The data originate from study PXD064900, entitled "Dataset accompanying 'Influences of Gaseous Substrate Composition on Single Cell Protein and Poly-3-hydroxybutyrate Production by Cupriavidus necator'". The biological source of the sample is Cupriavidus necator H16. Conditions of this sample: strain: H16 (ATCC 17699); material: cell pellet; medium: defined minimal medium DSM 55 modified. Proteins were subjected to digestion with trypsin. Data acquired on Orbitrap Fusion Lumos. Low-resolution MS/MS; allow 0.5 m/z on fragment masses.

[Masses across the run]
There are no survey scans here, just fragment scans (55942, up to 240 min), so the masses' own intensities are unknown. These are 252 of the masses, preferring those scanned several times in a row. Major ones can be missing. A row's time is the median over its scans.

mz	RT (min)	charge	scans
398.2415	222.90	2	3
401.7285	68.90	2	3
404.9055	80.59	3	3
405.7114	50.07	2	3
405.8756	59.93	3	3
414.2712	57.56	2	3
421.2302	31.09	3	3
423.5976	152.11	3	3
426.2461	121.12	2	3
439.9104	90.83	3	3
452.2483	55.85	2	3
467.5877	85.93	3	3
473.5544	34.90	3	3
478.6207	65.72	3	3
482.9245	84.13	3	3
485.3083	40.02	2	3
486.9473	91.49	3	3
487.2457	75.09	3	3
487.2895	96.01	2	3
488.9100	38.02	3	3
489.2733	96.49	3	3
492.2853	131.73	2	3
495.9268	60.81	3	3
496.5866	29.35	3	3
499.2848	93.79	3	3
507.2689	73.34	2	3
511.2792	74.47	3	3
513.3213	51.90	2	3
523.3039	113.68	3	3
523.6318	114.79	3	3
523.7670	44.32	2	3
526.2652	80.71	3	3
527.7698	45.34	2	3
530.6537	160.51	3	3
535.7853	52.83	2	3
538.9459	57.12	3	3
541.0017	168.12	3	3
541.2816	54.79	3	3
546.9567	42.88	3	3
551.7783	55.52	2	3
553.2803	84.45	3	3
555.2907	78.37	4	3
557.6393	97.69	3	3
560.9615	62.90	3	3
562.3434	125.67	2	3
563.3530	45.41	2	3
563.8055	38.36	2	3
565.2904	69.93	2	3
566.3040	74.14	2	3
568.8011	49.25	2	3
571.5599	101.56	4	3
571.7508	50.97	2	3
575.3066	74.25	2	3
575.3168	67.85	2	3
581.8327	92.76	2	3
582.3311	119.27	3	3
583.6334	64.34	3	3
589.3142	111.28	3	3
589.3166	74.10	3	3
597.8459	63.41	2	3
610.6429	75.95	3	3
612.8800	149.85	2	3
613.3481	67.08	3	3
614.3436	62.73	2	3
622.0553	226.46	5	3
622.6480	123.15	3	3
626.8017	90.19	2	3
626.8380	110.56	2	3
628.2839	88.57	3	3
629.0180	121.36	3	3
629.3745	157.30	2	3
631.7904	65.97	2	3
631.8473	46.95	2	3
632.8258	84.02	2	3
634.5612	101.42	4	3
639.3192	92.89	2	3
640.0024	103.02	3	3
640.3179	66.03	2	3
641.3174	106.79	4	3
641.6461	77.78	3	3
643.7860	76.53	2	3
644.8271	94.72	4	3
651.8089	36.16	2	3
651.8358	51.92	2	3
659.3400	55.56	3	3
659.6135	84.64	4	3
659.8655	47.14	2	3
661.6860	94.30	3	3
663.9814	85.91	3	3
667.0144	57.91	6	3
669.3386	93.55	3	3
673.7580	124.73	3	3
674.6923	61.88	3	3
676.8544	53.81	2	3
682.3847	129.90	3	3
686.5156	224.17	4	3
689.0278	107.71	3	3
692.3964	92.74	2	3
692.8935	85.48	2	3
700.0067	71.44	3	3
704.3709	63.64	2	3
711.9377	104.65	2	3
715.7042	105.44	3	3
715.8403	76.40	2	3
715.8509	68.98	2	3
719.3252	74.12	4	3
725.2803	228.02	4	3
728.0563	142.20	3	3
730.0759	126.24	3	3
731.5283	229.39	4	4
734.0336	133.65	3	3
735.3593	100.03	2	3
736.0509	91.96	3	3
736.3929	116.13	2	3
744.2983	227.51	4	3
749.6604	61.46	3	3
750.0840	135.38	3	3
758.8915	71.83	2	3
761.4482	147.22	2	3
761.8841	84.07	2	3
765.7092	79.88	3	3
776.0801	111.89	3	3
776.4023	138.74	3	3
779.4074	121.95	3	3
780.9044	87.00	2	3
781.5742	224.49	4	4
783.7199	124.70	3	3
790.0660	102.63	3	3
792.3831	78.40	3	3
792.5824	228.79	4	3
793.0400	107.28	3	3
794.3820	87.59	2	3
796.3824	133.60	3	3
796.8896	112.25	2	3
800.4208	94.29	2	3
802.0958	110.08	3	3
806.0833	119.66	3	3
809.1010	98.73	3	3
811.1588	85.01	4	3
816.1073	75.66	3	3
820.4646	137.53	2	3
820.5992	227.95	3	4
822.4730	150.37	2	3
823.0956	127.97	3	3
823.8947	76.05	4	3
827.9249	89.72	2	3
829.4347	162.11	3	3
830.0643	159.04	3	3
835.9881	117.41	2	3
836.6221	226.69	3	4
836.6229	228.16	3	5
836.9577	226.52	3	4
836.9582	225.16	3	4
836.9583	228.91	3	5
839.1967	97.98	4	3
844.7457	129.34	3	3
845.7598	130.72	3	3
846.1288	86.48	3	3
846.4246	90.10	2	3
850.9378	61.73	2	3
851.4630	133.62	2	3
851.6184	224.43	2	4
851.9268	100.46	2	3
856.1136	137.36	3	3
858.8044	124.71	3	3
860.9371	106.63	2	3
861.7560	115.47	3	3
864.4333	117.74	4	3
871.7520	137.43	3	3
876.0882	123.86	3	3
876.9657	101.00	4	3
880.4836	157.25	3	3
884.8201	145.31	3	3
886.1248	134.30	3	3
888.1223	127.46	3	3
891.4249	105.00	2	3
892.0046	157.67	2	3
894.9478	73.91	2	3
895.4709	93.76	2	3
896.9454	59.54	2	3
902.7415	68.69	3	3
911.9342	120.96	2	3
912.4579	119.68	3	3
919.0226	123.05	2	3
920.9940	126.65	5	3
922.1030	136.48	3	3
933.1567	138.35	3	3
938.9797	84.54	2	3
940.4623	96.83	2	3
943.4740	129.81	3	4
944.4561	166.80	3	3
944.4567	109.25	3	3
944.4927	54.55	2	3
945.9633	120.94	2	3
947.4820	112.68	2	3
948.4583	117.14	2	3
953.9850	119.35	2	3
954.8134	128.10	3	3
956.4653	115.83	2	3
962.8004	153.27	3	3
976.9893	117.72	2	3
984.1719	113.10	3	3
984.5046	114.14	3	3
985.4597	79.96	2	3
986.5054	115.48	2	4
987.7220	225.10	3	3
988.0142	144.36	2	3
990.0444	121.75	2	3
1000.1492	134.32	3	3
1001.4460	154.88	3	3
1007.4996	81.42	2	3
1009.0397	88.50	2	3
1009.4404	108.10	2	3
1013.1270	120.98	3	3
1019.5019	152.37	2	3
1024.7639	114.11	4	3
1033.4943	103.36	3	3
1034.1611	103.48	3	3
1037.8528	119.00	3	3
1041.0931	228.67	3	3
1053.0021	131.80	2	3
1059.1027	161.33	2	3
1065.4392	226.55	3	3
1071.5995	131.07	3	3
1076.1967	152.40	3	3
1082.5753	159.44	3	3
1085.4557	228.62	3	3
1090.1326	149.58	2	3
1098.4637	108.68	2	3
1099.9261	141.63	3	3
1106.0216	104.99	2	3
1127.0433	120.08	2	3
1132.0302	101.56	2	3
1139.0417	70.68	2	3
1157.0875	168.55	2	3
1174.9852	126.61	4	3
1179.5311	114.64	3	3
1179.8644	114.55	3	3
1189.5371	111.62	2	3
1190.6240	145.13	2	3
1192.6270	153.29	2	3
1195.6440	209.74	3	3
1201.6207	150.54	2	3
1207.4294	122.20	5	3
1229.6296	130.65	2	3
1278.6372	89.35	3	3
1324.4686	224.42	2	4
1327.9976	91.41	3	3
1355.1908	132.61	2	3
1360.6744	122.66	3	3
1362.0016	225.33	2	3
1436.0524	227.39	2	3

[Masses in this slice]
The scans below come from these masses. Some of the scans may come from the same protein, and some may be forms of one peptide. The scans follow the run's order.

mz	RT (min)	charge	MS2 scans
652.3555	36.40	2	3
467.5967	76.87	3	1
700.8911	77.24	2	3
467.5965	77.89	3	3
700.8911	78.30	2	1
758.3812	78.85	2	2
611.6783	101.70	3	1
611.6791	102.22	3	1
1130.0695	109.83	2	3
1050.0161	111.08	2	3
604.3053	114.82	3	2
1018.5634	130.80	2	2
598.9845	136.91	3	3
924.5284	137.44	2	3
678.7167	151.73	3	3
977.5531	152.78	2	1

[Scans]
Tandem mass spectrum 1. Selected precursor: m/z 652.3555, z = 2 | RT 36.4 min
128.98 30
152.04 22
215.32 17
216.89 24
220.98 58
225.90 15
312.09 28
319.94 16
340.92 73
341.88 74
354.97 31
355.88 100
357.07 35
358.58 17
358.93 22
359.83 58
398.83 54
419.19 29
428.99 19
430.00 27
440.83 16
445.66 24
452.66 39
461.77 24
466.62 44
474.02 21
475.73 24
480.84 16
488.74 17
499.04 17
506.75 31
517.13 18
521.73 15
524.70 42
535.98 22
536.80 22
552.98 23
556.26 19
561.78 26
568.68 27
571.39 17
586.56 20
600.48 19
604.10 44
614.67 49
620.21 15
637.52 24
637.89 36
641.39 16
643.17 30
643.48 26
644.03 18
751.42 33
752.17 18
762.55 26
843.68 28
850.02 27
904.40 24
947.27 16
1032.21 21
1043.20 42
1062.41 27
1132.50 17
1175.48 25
Peptide call: KNNPVM(+15.99)TTIAAK, probability 0.90
From: C-type cytochrome (H16_A3451, Q0K652)
Assignments:
604.10 y6
751.42 y7
947.27 y9
474.02 y9²⁺
1175.48 y11
552.98 b5
128.98 y1-H2O
225.90 b2-NH3
535.98 b5-NH3
643.17 precursor-H2O²⁺

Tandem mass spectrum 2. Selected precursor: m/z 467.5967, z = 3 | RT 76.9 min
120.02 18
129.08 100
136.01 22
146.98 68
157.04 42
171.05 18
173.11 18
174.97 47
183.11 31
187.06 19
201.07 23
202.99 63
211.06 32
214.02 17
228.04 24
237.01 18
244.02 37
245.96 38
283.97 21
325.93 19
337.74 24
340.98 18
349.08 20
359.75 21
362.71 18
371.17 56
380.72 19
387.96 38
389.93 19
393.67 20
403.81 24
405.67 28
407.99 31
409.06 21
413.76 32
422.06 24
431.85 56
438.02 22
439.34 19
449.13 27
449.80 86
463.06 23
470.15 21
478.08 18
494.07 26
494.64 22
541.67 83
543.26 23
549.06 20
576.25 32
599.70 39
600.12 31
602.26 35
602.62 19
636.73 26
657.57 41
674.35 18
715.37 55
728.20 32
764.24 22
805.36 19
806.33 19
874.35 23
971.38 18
Peptide call: SDVQQKIDQIVK, probability 0.99
From: Glutaredoxin (H16_A3343, Q0K6F9)
Assignments:
146.98 y1
245.96 y2
602.26 y5
715.37 y6
422.06 y7²⁺
971.38 y8
599.70 y10²⁺
657.57 y11²⁺
202.99 b2
129.08 y1-H2O
283.97 b3-H2O
174.97 a2

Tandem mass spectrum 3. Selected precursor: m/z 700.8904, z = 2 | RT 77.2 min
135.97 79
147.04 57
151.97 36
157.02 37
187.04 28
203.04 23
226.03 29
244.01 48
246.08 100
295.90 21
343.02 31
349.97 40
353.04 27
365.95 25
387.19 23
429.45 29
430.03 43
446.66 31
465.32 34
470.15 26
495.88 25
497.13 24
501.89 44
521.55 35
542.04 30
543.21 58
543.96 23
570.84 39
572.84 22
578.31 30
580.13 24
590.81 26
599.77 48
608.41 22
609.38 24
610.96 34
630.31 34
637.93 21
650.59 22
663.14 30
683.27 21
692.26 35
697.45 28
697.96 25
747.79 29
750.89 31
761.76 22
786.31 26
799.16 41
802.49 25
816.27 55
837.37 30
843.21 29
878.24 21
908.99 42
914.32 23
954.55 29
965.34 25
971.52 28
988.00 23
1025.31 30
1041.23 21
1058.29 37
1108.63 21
The same neutral mass as scan 2, at another charge and at about the same time. The peaks in common include scan 2's b2, y1, y2, y8 and y10²⁺.
Peptide call: SDVQQKIDQIVK, probability 0.98
From: Glutaredoxin (H16_A3343, Q0K6F9)
Assignments:
147.04 y1
246.08 y2
843.21 y7
971.52 y8
599.77 y10²⁺
203.04 b2
430.03 b4
799.16 b7
914.32 b8
578.31 b10²⁺
470.15 y4-NH3
954.55 y8-NH3
1025.31 b9-NH3

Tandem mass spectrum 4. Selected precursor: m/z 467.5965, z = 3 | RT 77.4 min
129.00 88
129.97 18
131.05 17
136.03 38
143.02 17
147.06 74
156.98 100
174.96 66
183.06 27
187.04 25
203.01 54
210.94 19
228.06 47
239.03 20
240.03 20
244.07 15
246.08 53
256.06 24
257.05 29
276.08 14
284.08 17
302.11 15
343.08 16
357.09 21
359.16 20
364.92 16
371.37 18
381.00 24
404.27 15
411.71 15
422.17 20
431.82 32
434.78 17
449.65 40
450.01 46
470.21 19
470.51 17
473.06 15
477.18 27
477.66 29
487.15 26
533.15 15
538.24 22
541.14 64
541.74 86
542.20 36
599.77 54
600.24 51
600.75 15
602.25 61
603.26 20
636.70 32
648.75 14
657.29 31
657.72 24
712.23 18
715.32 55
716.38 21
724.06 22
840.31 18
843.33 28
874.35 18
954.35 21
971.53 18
Same precursor as scan 2. The peaks in common include that scan's y1, y2, y5, y6, y7²⁺, y8, y10²⁺ and y11²⁺.
Peptide call: SDVQQKIDQIVK, probability 0.99
From: Glutaredoxin (H16_A3343, Q0K6F9)
Assignments:
147.06 y1
246.08 y2
359.16 y3
487.15 y4
244.07 y4²⁺
602.25 y5
715.32 y6
843.33 y7
422.17 y7²⁺
971.53 y8
599.77 y10²⁺
657.29 y11²⁺
203.01 b2
302.11 b3
129.00 y1-H2O
228.06 y2-H2O
470.21 y4-NH3
284.08 b3-H2O
174.96 a2
603.26 y5 isotope
716.38 y6 isotope

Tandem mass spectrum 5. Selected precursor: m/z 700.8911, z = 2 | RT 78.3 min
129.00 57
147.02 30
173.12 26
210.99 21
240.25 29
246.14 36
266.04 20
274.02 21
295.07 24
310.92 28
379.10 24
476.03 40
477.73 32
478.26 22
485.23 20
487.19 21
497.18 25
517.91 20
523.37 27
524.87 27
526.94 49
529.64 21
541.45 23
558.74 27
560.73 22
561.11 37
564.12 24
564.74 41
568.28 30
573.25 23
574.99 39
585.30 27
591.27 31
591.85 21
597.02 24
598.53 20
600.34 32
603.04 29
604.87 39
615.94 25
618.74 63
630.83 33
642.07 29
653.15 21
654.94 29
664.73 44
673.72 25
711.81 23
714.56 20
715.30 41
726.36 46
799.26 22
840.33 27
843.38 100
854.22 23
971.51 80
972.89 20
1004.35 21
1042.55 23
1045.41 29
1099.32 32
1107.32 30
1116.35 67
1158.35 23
The same neutral mass as scan 4, at another charge. Shared peaks include scan 4's y1, y2, y4, y6, y7 and y8.
Peptide call: SDVQQKIDQIVK, probability 0.99
From: Glutaredoxin (H16_A3343, Q0K6F9)
Assignments:
147.02 y1
246.14 y2
487.19 y4
715.30 y6
843.38 y7
971.51 y8
600.34 y10²⁺
799.26 b7
1042.55 b9
129.00 y1-H2O
585.30 y5-NH3
274.02 a3

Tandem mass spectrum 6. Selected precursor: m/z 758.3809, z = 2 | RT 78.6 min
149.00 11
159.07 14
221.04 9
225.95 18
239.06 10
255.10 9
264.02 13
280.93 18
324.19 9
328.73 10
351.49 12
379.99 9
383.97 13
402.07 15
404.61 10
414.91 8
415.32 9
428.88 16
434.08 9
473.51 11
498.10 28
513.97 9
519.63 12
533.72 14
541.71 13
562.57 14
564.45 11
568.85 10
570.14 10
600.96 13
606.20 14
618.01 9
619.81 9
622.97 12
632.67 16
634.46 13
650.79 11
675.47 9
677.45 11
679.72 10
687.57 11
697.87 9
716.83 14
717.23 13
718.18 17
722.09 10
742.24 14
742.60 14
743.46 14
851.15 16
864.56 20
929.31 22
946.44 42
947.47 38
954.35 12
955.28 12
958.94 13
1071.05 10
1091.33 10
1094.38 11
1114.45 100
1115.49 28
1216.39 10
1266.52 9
Peptide call: ASQDPAPLSFAQQR, probability 0.60 or anything else, probability 0.40
From: Non-ribosomal peptide synthetase (H16_B1683, Q0K0K6), if the peptide is right
Assignments:
946.44 y8
1114.45 y10
159.07 b2
402.07 b4
570.14 b6
383.97 b4-H2O
1115.49 y10 isotope

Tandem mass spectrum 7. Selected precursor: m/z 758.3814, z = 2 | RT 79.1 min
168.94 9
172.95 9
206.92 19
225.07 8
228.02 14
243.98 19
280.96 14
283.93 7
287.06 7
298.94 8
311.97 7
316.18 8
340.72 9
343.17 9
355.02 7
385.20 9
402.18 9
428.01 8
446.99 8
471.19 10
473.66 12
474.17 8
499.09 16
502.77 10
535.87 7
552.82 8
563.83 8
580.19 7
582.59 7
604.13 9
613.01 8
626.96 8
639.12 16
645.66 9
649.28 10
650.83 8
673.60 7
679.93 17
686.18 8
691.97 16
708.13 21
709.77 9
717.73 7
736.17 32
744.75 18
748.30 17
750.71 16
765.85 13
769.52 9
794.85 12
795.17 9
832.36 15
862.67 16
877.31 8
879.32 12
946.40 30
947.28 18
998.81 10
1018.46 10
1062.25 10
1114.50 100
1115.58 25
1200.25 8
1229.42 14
Peptide call: ASQDPAPLSFAQQR, probability 0.99
From: Non-ribosomal peptide synthetase (H16_B1683, Q0K0K6)
Assignments:
649.28 y5
736.17 y6
946.40 y8
473.66 y8²⁺
1114.50 y10
1229.42 y11
287.06 b3
402.18 b4
499.09 b5
832.36 y7-NH3
471.19 a5
947.28 y8 isotope
1115.58 y10 isotope

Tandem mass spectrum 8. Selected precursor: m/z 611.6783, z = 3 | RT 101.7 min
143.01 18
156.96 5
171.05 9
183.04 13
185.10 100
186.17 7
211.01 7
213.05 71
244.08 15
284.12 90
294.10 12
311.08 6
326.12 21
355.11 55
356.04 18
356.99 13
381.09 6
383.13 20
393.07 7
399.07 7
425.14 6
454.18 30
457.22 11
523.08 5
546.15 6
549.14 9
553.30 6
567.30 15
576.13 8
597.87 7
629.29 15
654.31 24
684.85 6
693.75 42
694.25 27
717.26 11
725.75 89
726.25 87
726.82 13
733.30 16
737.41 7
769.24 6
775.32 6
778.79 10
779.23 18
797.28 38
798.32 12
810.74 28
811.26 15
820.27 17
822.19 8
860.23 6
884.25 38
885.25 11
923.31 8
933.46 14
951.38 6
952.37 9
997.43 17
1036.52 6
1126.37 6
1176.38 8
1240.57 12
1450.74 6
Peptide call: LVAVPLDKLSPATAYM(+15.99)K, probability 0.99
From: Inorganic pyrophosphatase (ppa, Q0KDM7)
Assignments:
294.10 y2
457.22 y3
629.29 y5
797.28 y7
399.07 y7²⁺
884.25 y8
997.43 y9
1240.57 y11
1450.74 y13
725.75 y13²⁺
775.32 y14²⁺
810.74 y15²⁺
213.05 b2
284.12 b3
383.13 b4
1036.52 b10
567.30 b11²⁺
779.23 y7-H2O
185.10 a2
355.11 b7²⁺ or a4
717.26 y13-NH3²⁺ or y13-H2O²⁺
798.32 y7 isotope
885.25 y8 isotope

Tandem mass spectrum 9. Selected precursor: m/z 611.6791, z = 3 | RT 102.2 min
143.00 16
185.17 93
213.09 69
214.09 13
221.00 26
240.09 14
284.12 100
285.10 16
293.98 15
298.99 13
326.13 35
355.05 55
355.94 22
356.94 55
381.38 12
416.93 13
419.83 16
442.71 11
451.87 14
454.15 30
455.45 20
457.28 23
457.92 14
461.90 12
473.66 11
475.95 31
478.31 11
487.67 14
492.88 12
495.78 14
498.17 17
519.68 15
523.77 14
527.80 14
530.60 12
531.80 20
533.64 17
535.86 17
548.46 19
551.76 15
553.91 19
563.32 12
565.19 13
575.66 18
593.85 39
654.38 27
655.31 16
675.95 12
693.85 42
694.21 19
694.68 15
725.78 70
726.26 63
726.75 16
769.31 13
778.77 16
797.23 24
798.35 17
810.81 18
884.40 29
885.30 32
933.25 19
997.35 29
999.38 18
The same precursor as scan 8. The peaks in common include scan 8's b3, y2, y3, y7, y8, y9, y13²⁺ and y15²⁺.
Peptide call: LVAVPLDKLSPATAYM(+15.99)K, probability 0.98
From: Inorganic pyrophosphatase (ppa, Q0KDM7)
Assignments:
293.98 y2
457.28 y3
797.23 y7
884.40 y8
442.71 y8²⁺
997.35 y9
563.32 y10²⁺
725.78 y13²⁺
810.81 y15²⁺
213.09 b2
284.12 b3
593.85 b12-H2O²⁺
185.17 a2

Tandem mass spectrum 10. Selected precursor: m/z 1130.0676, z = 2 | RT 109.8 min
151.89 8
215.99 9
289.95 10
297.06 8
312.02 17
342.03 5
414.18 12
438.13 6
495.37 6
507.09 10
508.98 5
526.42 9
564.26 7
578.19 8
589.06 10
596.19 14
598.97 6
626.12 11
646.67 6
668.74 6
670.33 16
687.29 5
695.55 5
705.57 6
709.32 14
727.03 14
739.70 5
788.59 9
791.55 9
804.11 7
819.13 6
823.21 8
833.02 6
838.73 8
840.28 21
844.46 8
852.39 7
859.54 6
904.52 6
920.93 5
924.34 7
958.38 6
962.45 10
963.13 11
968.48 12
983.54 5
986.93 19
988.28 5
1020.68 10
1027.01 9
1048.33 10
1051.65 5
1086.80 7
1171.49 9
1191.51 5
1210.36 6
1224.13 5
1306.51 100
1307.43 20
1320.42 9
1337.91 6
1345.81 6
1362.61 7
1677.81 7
Peptide call: LIDYTYAIPPENATAPDAARP, probability 0.90
From: GNAT family N-acetyltransferase (H16_A1458, Q0KBM8)
Assignments:
414.18 y4
626.12 y6
983.54 y10
1306.51 y13
342.03 b3
840.28 b7
852.39 y9-NH3
1191.51 y12-H2O
596.19 y12-H2O²⁺
578.19 a5
1362.61 a12
1307.43 y13 isotope

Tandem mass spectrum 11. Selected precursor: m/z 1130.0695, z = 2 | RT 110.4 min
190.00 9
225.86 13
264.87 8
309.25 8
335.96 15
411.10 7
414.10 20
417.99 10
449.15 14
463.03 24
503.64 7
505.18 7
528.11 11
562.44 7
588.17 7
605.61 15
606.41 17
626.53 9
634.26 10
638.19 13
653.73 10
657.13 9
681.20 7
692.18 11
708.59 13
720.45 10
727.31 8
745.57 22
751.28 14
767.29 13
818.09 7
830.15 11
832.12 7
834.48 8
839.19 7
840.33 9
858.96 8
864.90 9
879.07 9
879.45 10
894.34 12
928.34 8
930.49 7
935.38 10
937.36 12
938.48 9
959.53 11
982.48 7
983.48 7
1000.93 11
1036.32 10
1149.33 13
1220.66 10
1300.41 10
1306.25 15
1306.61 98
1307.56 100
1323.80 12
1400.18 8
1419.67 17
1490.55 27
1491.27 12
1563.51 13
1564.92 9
Same precursor as scan 10. Shared peaks include scan 10's b7, y4, y10 and y13.
Peptide call: LIDYTYAIPPENATAPDAARP, probability 0.99
From: GNAT family N-acetyltransferase (H16_A1458, Q0KBM8)
Assignments:
414.10 y4
983.48 y10
1306.61 y13
653.73 y13²⁺
1419.67 y14
1490.55 y15
959.53 y18²⁺
505.18 b4
606.41 b5
840.33 b7
588.17 b5-H2O
751.28 b6-H2O
935.38 b8-H2O
1307.56 y13 isotope

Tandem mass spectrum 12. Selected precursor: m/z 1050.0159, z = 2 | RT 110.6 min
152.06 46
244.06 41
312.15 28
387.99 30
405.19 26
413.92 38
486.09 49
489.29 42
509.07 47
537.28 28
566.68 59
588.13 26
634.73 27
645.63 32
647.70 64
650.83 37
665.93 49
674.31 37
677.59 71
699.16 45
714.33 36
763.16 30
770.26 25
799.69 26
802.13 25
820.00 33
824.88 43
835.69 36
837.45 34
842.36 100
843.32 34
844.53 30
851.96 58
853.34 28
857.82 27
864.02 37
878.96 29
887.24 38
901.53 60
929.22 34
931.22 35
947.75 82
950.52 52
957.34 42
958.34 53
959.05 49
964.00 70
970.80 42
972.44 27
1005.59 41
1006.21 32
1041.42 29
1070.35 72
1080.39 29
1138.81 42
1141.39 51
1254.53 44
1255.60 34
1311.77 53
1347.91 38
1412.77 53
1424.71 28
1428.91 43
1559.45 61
Peptide call: TLADGNDTGLALDPADDVVAR, probability 0.90
From: Non-ribosomal peptide synthetase (H16_B1683, Q0K0K6)
Assignments:
674.31 y6
842.36 y8
957.34 y9
1070.35 y10
1141.39 y11
1254.53 y12
1311.77 y13
1412.77 y14
958.34 b10
770.26 b8-H2O
843.32 y8 isotope
1255.60 y12 isotope

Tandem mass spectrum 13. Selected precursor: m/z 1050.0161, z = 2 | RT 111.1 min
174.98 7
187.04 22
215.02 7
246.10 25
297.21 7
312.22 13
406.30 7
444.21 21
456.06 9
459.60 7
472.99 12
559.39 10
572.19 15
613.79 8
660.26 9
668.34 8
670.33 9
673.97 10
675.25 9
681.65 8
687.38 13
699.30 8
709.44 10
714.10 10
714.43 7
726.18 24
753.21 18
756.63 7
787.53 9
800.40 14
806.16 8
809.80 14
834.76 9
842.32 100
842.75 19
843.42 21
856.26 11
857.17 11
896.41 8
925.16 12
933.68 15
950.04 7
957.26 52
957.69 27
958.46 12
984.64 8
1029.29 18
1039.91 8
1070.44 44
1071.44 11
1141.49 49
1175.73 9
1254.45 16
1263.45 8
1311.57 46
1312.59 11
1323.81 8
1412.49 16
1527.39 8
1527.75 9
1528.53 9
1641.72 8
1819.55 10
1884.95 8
The same precursor as scan 12. Recurring here: that scan's y6, y8, y9, y10, y11, y12, y13 and y14.
Peptide call: TLADGNDTGLALDPADDVVAR, probability 0.99
From: Non-ribosomal peptide synthetase (H16_B1683, Q0K0K6)
Assignments:
174.98 y1
246.10 y2
444.21 y4
559.39 y5
673.97 y6
842.32 y8
957.26 y9
1070.44 y10
1141.49 y11
1254.45 y12
1311.57 y13
1412.49 y14
1527.75 y15
1641.72 y16
1884.95 y19
215.02 b2
572.19 b6
687.38 b7
1029.29 b11
670.33 b7-NH3
187.04 a2
1071.44 y10 isotope
1312.59 y13 isotope

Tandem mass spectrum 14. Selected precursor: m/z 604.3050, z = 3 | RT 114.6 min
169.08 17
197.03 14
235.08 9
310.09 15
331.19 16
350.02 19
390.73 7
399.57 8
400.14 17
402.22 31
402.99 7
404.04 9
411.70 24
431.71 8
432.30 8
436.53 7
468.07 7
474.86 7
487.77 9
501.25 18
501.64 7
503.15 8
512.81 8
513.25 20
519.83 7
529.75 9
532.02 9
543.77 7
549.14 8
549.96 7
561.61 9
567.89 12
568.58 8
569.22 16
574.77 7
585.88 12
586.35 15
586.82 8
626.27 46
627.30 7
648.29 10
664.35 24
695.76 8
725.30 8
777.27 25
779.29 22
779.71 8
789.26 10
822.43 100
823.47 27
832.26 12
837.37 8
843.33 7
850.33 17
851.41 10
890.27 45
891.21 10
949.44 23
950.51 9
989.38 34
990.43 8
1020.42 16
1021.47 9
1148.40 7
Peptide call: M(+15.99)SDAEIKAVADYVAGVR, probability 0.99
From: C-type cytochrome (H16_A3451, Q0K652)
Assignments:
331.19 y3
402.22 y4
501.25 y5
664.35 y6
779.29 y7
850.33 y8
949.44 y9
1020.42 y10
695.76 y13²⁺
789.26 y15²⁺
832.26 y16²⁺
235.08 b2
350.02 b3
431.71 b8²⁺
501.64 y10-H2O²⁺
532.02 b5-H2O
851.41 y8 isotope
950.51 y9 isotope
1021.47 y10 isotope

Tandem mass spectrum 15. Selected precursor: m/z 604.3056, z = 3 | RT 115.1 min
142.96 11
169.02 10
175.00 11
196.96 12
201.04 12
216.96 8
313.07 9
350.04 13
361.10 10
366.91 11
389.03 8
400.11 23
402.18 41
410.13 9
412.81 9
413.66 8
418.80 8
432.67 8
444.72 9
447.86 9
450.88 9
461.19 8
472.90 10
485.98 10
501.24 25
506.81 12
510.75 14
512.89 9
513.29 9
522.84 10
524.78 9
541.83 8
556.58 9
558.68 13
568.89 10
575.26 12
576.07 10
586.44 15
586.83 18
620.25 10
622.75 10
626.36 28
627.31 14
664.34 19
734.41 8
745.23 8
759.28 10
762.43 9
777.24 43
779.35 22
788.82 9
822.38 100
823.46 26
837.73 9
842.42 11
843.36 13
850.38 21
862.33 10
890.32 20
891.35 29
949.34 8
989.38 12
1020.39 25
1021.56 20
The same precursor as scan 14. The peaks in common include that scan's b3, y4, y5, y6, y7, y8, y9 and y15²⁺.
Peptide call: M(+15.99)SDAEIKAVADYVAGVR, probability 0.99
From: C-type cytochrome (H16_A3451, Q0K652)
Assignments:
175.00 y1
402.18 y4
501.24 y5
664.34 y6
779.35 y7
850.38 y8
949.34 y9
510.75 y10²⁺
575.26 y11²⁺
788.82 y15²⁺
350.04 b3
862.33 b8
216.96 b2-H2O

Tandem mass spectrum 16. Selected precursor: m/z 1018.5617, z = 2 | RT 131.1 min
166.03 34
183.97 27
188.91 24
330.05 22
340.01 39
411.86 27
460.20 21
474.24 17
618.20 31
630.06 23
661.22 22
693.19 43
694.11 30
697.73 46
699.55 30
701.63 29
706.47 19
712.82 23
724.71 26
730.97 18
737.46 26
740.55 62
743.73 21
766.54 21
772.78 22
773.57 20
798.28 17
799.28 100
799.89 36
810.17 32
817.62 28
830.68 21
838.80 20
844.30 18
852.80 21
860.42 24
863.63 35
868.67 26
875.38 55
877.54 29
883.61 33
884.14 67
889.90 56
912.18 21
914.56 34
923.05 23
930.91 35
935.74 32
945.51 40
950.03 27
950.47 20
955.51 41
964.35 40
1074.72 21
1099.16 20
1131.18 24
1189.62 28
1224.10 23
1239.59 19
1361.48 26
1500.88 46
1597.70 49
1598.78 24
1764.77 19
Peptide call: LEPVPPGVAGELYIGGAGLAR, probability 0.50 or anything else, probability 0.50
From: Non-ribosomal peptide synthetase (H16_B1683, Q0K0K6), if the peptide is right
Assignments:
877.54 y9
1500.88 y16
1597.70 y17
799.28 y17²⁺
340.01 b3
860.42 b9
1598.78 y17 isotope

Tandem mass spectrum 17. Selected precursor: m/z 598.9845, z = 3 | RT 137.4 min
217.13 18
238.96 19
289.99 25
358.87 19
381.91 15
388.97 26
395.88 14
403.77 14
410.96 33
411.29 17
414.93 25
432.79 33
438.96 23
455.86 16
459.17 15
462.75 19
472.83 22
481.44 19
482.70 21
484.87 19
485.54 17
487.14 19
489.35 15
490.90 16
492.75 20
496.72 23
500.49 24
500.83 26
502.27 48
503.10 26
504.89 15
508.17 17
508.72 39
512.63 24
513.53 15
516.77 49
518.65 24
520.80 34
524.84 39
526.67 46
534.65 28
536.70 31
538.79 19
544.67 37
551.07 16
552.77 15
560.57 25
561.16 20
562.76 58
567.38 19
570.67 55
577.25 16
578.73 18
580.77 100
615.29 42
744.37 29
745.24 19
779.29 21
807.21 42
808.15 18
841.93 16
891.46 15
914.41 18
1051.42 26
Peptide call: AALDHADLPFELLVDR, probability 0.99
From: Non-ribosomal peptide synthetase (H16_B1683, Q0K0K6)
Assignments:
289.99 y2
388.97 y3
502.27 y4
615.29 y5
744.37 y6
891.46 y7
508.17 b5
807.21 b8
1051.42 b10
526.67 b10²⁺
561.16 b6-H2O
808.15 b8 isotope

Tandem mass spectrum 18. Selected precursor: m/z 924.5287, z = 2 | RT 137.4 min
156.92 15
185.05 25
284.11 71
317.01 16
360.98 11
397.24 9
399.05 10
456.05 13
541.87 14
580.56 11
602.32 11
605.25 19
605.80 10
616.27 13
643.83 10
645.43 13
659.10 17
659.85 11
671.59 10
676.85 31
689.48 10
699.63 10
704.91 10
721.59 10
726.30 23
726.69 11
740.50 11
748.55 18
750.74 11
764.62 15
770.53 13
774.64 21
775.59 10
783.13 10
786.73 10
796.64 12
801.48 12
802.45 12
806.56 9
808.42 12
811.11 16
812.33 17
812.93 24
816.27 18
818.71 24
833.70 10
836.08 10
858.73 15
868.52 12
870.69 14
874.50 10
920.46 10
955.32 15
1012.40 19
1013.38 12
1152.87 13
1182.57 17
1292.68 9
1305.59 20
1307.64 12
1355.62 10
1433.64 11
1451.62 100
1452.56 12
Peptide call: IAVLPGDGIGPEIVAEAVK, probability 0.99
From: 3-isopropylmalate dehydrogenase (leuB3, Q0K8H0)
Assignments:
317.01 y3
616.27 y6
955.32 y9
1012.40 y10
1182.57 y12
1451.62 y15
726.30 y15²⁺
185.05 b2
284.11 b3
397.24 b4
1433.64 y15-H2O
808.42 a9
1013.38 y10 isotope
1452.56 y15 isotope

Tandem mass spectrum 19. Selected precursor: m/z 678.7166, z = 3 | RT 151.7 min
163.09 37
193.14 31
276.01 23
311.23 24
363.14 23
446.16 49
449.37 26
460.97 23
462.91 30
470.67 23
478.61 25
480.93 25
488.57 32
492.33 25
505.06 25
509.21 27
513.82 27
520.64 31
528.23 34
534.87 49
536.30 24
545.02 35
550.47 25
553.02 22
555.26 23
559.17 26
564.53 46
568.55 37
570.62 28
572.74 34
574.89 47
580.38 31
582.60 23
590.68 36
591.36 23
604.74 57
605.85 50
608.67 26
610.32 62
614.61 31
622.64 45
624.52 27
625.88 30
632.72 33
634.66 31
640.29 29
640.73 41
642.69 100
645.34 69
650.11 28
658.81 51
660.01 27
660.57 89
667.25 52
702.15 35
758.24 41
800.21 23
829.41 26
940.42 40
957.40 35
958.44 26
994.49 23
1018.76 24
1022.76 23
Peptide call: LQGPLSAPALEQALAQVTAR, probability 0.90
From: Non-ribosomal peptide synthetase (H16_B1683, Q0K0K6)
Assignments:
446.16 y4
645.34 y6
758.24 y7
829.41 y8
957.40 y9
509.21 b5
667.25 b7
591.36 y11-H2O²⁺
958.44 y9 isotope

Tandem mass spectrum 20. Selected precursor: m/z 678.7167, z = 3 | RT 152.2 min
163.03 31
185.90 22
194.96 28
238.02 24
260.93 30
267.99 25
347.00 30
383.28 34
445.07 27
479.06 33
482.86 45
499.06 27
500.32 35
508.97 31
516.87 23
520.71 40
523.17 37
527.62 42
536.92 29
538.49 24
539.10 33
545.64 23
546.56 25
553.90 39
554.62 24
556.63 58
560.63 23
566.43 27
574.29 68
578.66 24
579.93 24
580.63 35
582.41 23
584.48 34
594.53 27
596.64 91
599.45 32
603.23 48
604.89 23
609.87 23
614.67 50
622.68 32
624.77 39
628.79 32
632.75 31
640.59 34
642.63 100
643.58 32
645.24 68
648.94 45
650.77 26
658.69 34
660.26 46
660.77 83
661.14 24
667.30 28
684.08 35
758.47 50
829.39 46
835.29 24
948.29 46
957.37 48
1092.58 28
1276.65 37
Same precursor as scan 19. Shared peaks include scan 19's b7, y6, y7, y8 and y9.
Peptide call: LQGPLSAPALEQALAQVTAR, probability 0.99
From: Non-ribosomal peptide synthetase (H16_B1683, Q0K0K6)
Assignments:
347.00 y3
574.29 y5
645.24 y6
758.47 y7
829.39 y8
957.37 y9
667.30 b7
835.29 b9
539.10 b11²⁺
603.23 b12²⁺
1276.65 b13
594.53 b12-H2O²⁺

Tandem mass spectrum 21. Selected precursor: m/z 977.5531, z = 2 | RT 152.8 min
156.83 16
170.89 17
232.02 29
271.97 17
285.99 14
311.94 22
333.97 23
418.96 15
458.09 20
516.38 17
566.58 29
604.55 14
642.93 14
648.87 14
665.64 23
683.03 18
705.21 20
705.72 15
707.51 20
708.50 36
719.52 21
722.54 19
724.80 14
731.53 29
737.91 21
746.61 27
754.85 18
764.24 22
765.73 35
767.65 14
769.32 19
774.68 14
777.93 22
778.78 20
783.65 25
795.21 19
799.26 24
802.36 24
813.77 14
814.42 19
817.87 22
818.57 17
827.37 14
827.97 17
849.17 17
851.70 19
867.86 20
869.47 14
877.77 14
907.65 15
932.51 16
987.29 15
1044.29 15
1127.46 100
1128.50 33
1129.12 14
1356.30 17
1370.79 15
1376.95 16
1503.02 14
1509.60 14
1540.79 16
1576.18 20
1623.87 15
Peptide call: LPFDAVRGDIARALAAAAR, probability 0.30 or RIVLASRPEGAVTPANFR, probability 0.20 or anything else, probability 0.50
From: peptidylprolyl isomerase (PHG274, Q7WX68), if the peptide is right
Assignments for the first candidate:
516.38 a5

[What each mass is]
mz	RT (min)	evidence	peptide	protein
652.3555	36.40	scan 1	KNNPVM(+15.99)TTIAAK	C-type cytochrome (Q0K652)
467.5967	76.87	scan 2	SDVQQKIDQIVK	Glutaredoxin (Q0K6F9)
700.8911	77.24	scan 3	SDVQQKIDQIVK	Glutaredoxin (Q0K6F9)
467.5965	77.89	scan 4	SDVQQKIDQIVK	Glutaredoxin (Q0K6F9)
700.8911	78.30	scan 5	SDVQQKIDQIVK	Glutaredoxin (Q0K6F9)
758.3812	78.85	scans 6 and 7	ASQDPAPLSFAQQR	Non-ribosomal peptide synthetase (Q0K0K6)
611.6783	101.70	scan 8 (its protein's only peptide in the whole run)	LVAVPLDKLSPATAYM(+15.99)K	ppa (rests on one peptide)
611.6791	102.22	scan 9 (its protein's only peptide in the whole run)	LVAVPLDKLSPATAYM(+15.99)K	ppa (rests on one peptide)
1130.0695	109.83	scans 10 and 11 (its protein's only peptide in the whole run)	LIDYTYAIPPENATAPDAARP	GNAT family N-acetyltransferase (Q0KBM8) (rests on one peptide)
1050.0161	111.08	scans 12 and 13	TLADGNDTGLALDPADDVVAR	Non-ribosomal peptide synthetase (Q0K0K6)
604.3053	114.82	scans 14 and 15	M(+15.99)SDAEIKAVADYVAGVR	C-type cytochrome (Q0K652)
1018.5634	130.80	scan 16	LEPVPPGVAGELYIGGAGLAR (uncertain)	Non-ribosomal peptide synthetase (Q0K0K6), if the peptide is right
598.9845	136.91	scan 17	AALDHADLPFELLVDR	Non-ribosomal peptide synthetase (Q0K0K6)
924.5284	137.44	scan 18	IAVLPGDGIGPEIVAEAVK	leuB3
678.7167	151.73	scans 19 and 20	LQGPLSAPALEQALAQVTAR	Non-ribosomal peptide synthetase (Q0K0K6)
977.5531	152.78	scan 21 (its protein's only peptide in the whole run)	LPFDAVRGDIARALAAAAR (only a guess)	PHG274, if the peptide is right (rests on one peptide)

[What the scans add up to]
- Scans 1, 14 and 15: 2 peptides of C-type cytochrome (H16_A3451, Q0K652). These scans cover residues 191-219 of its 219 residues.
- Scans 7, 12, 13, 17, 19 and 20: 4 peptides of Non-ribosomal peptide synthetase (H16_B1683, Q0K0K6). These scans cover residues 14-27, 49-68, 333-348 and 459-479 of its 1075 residues. Scans 6 and 16 may belong here too.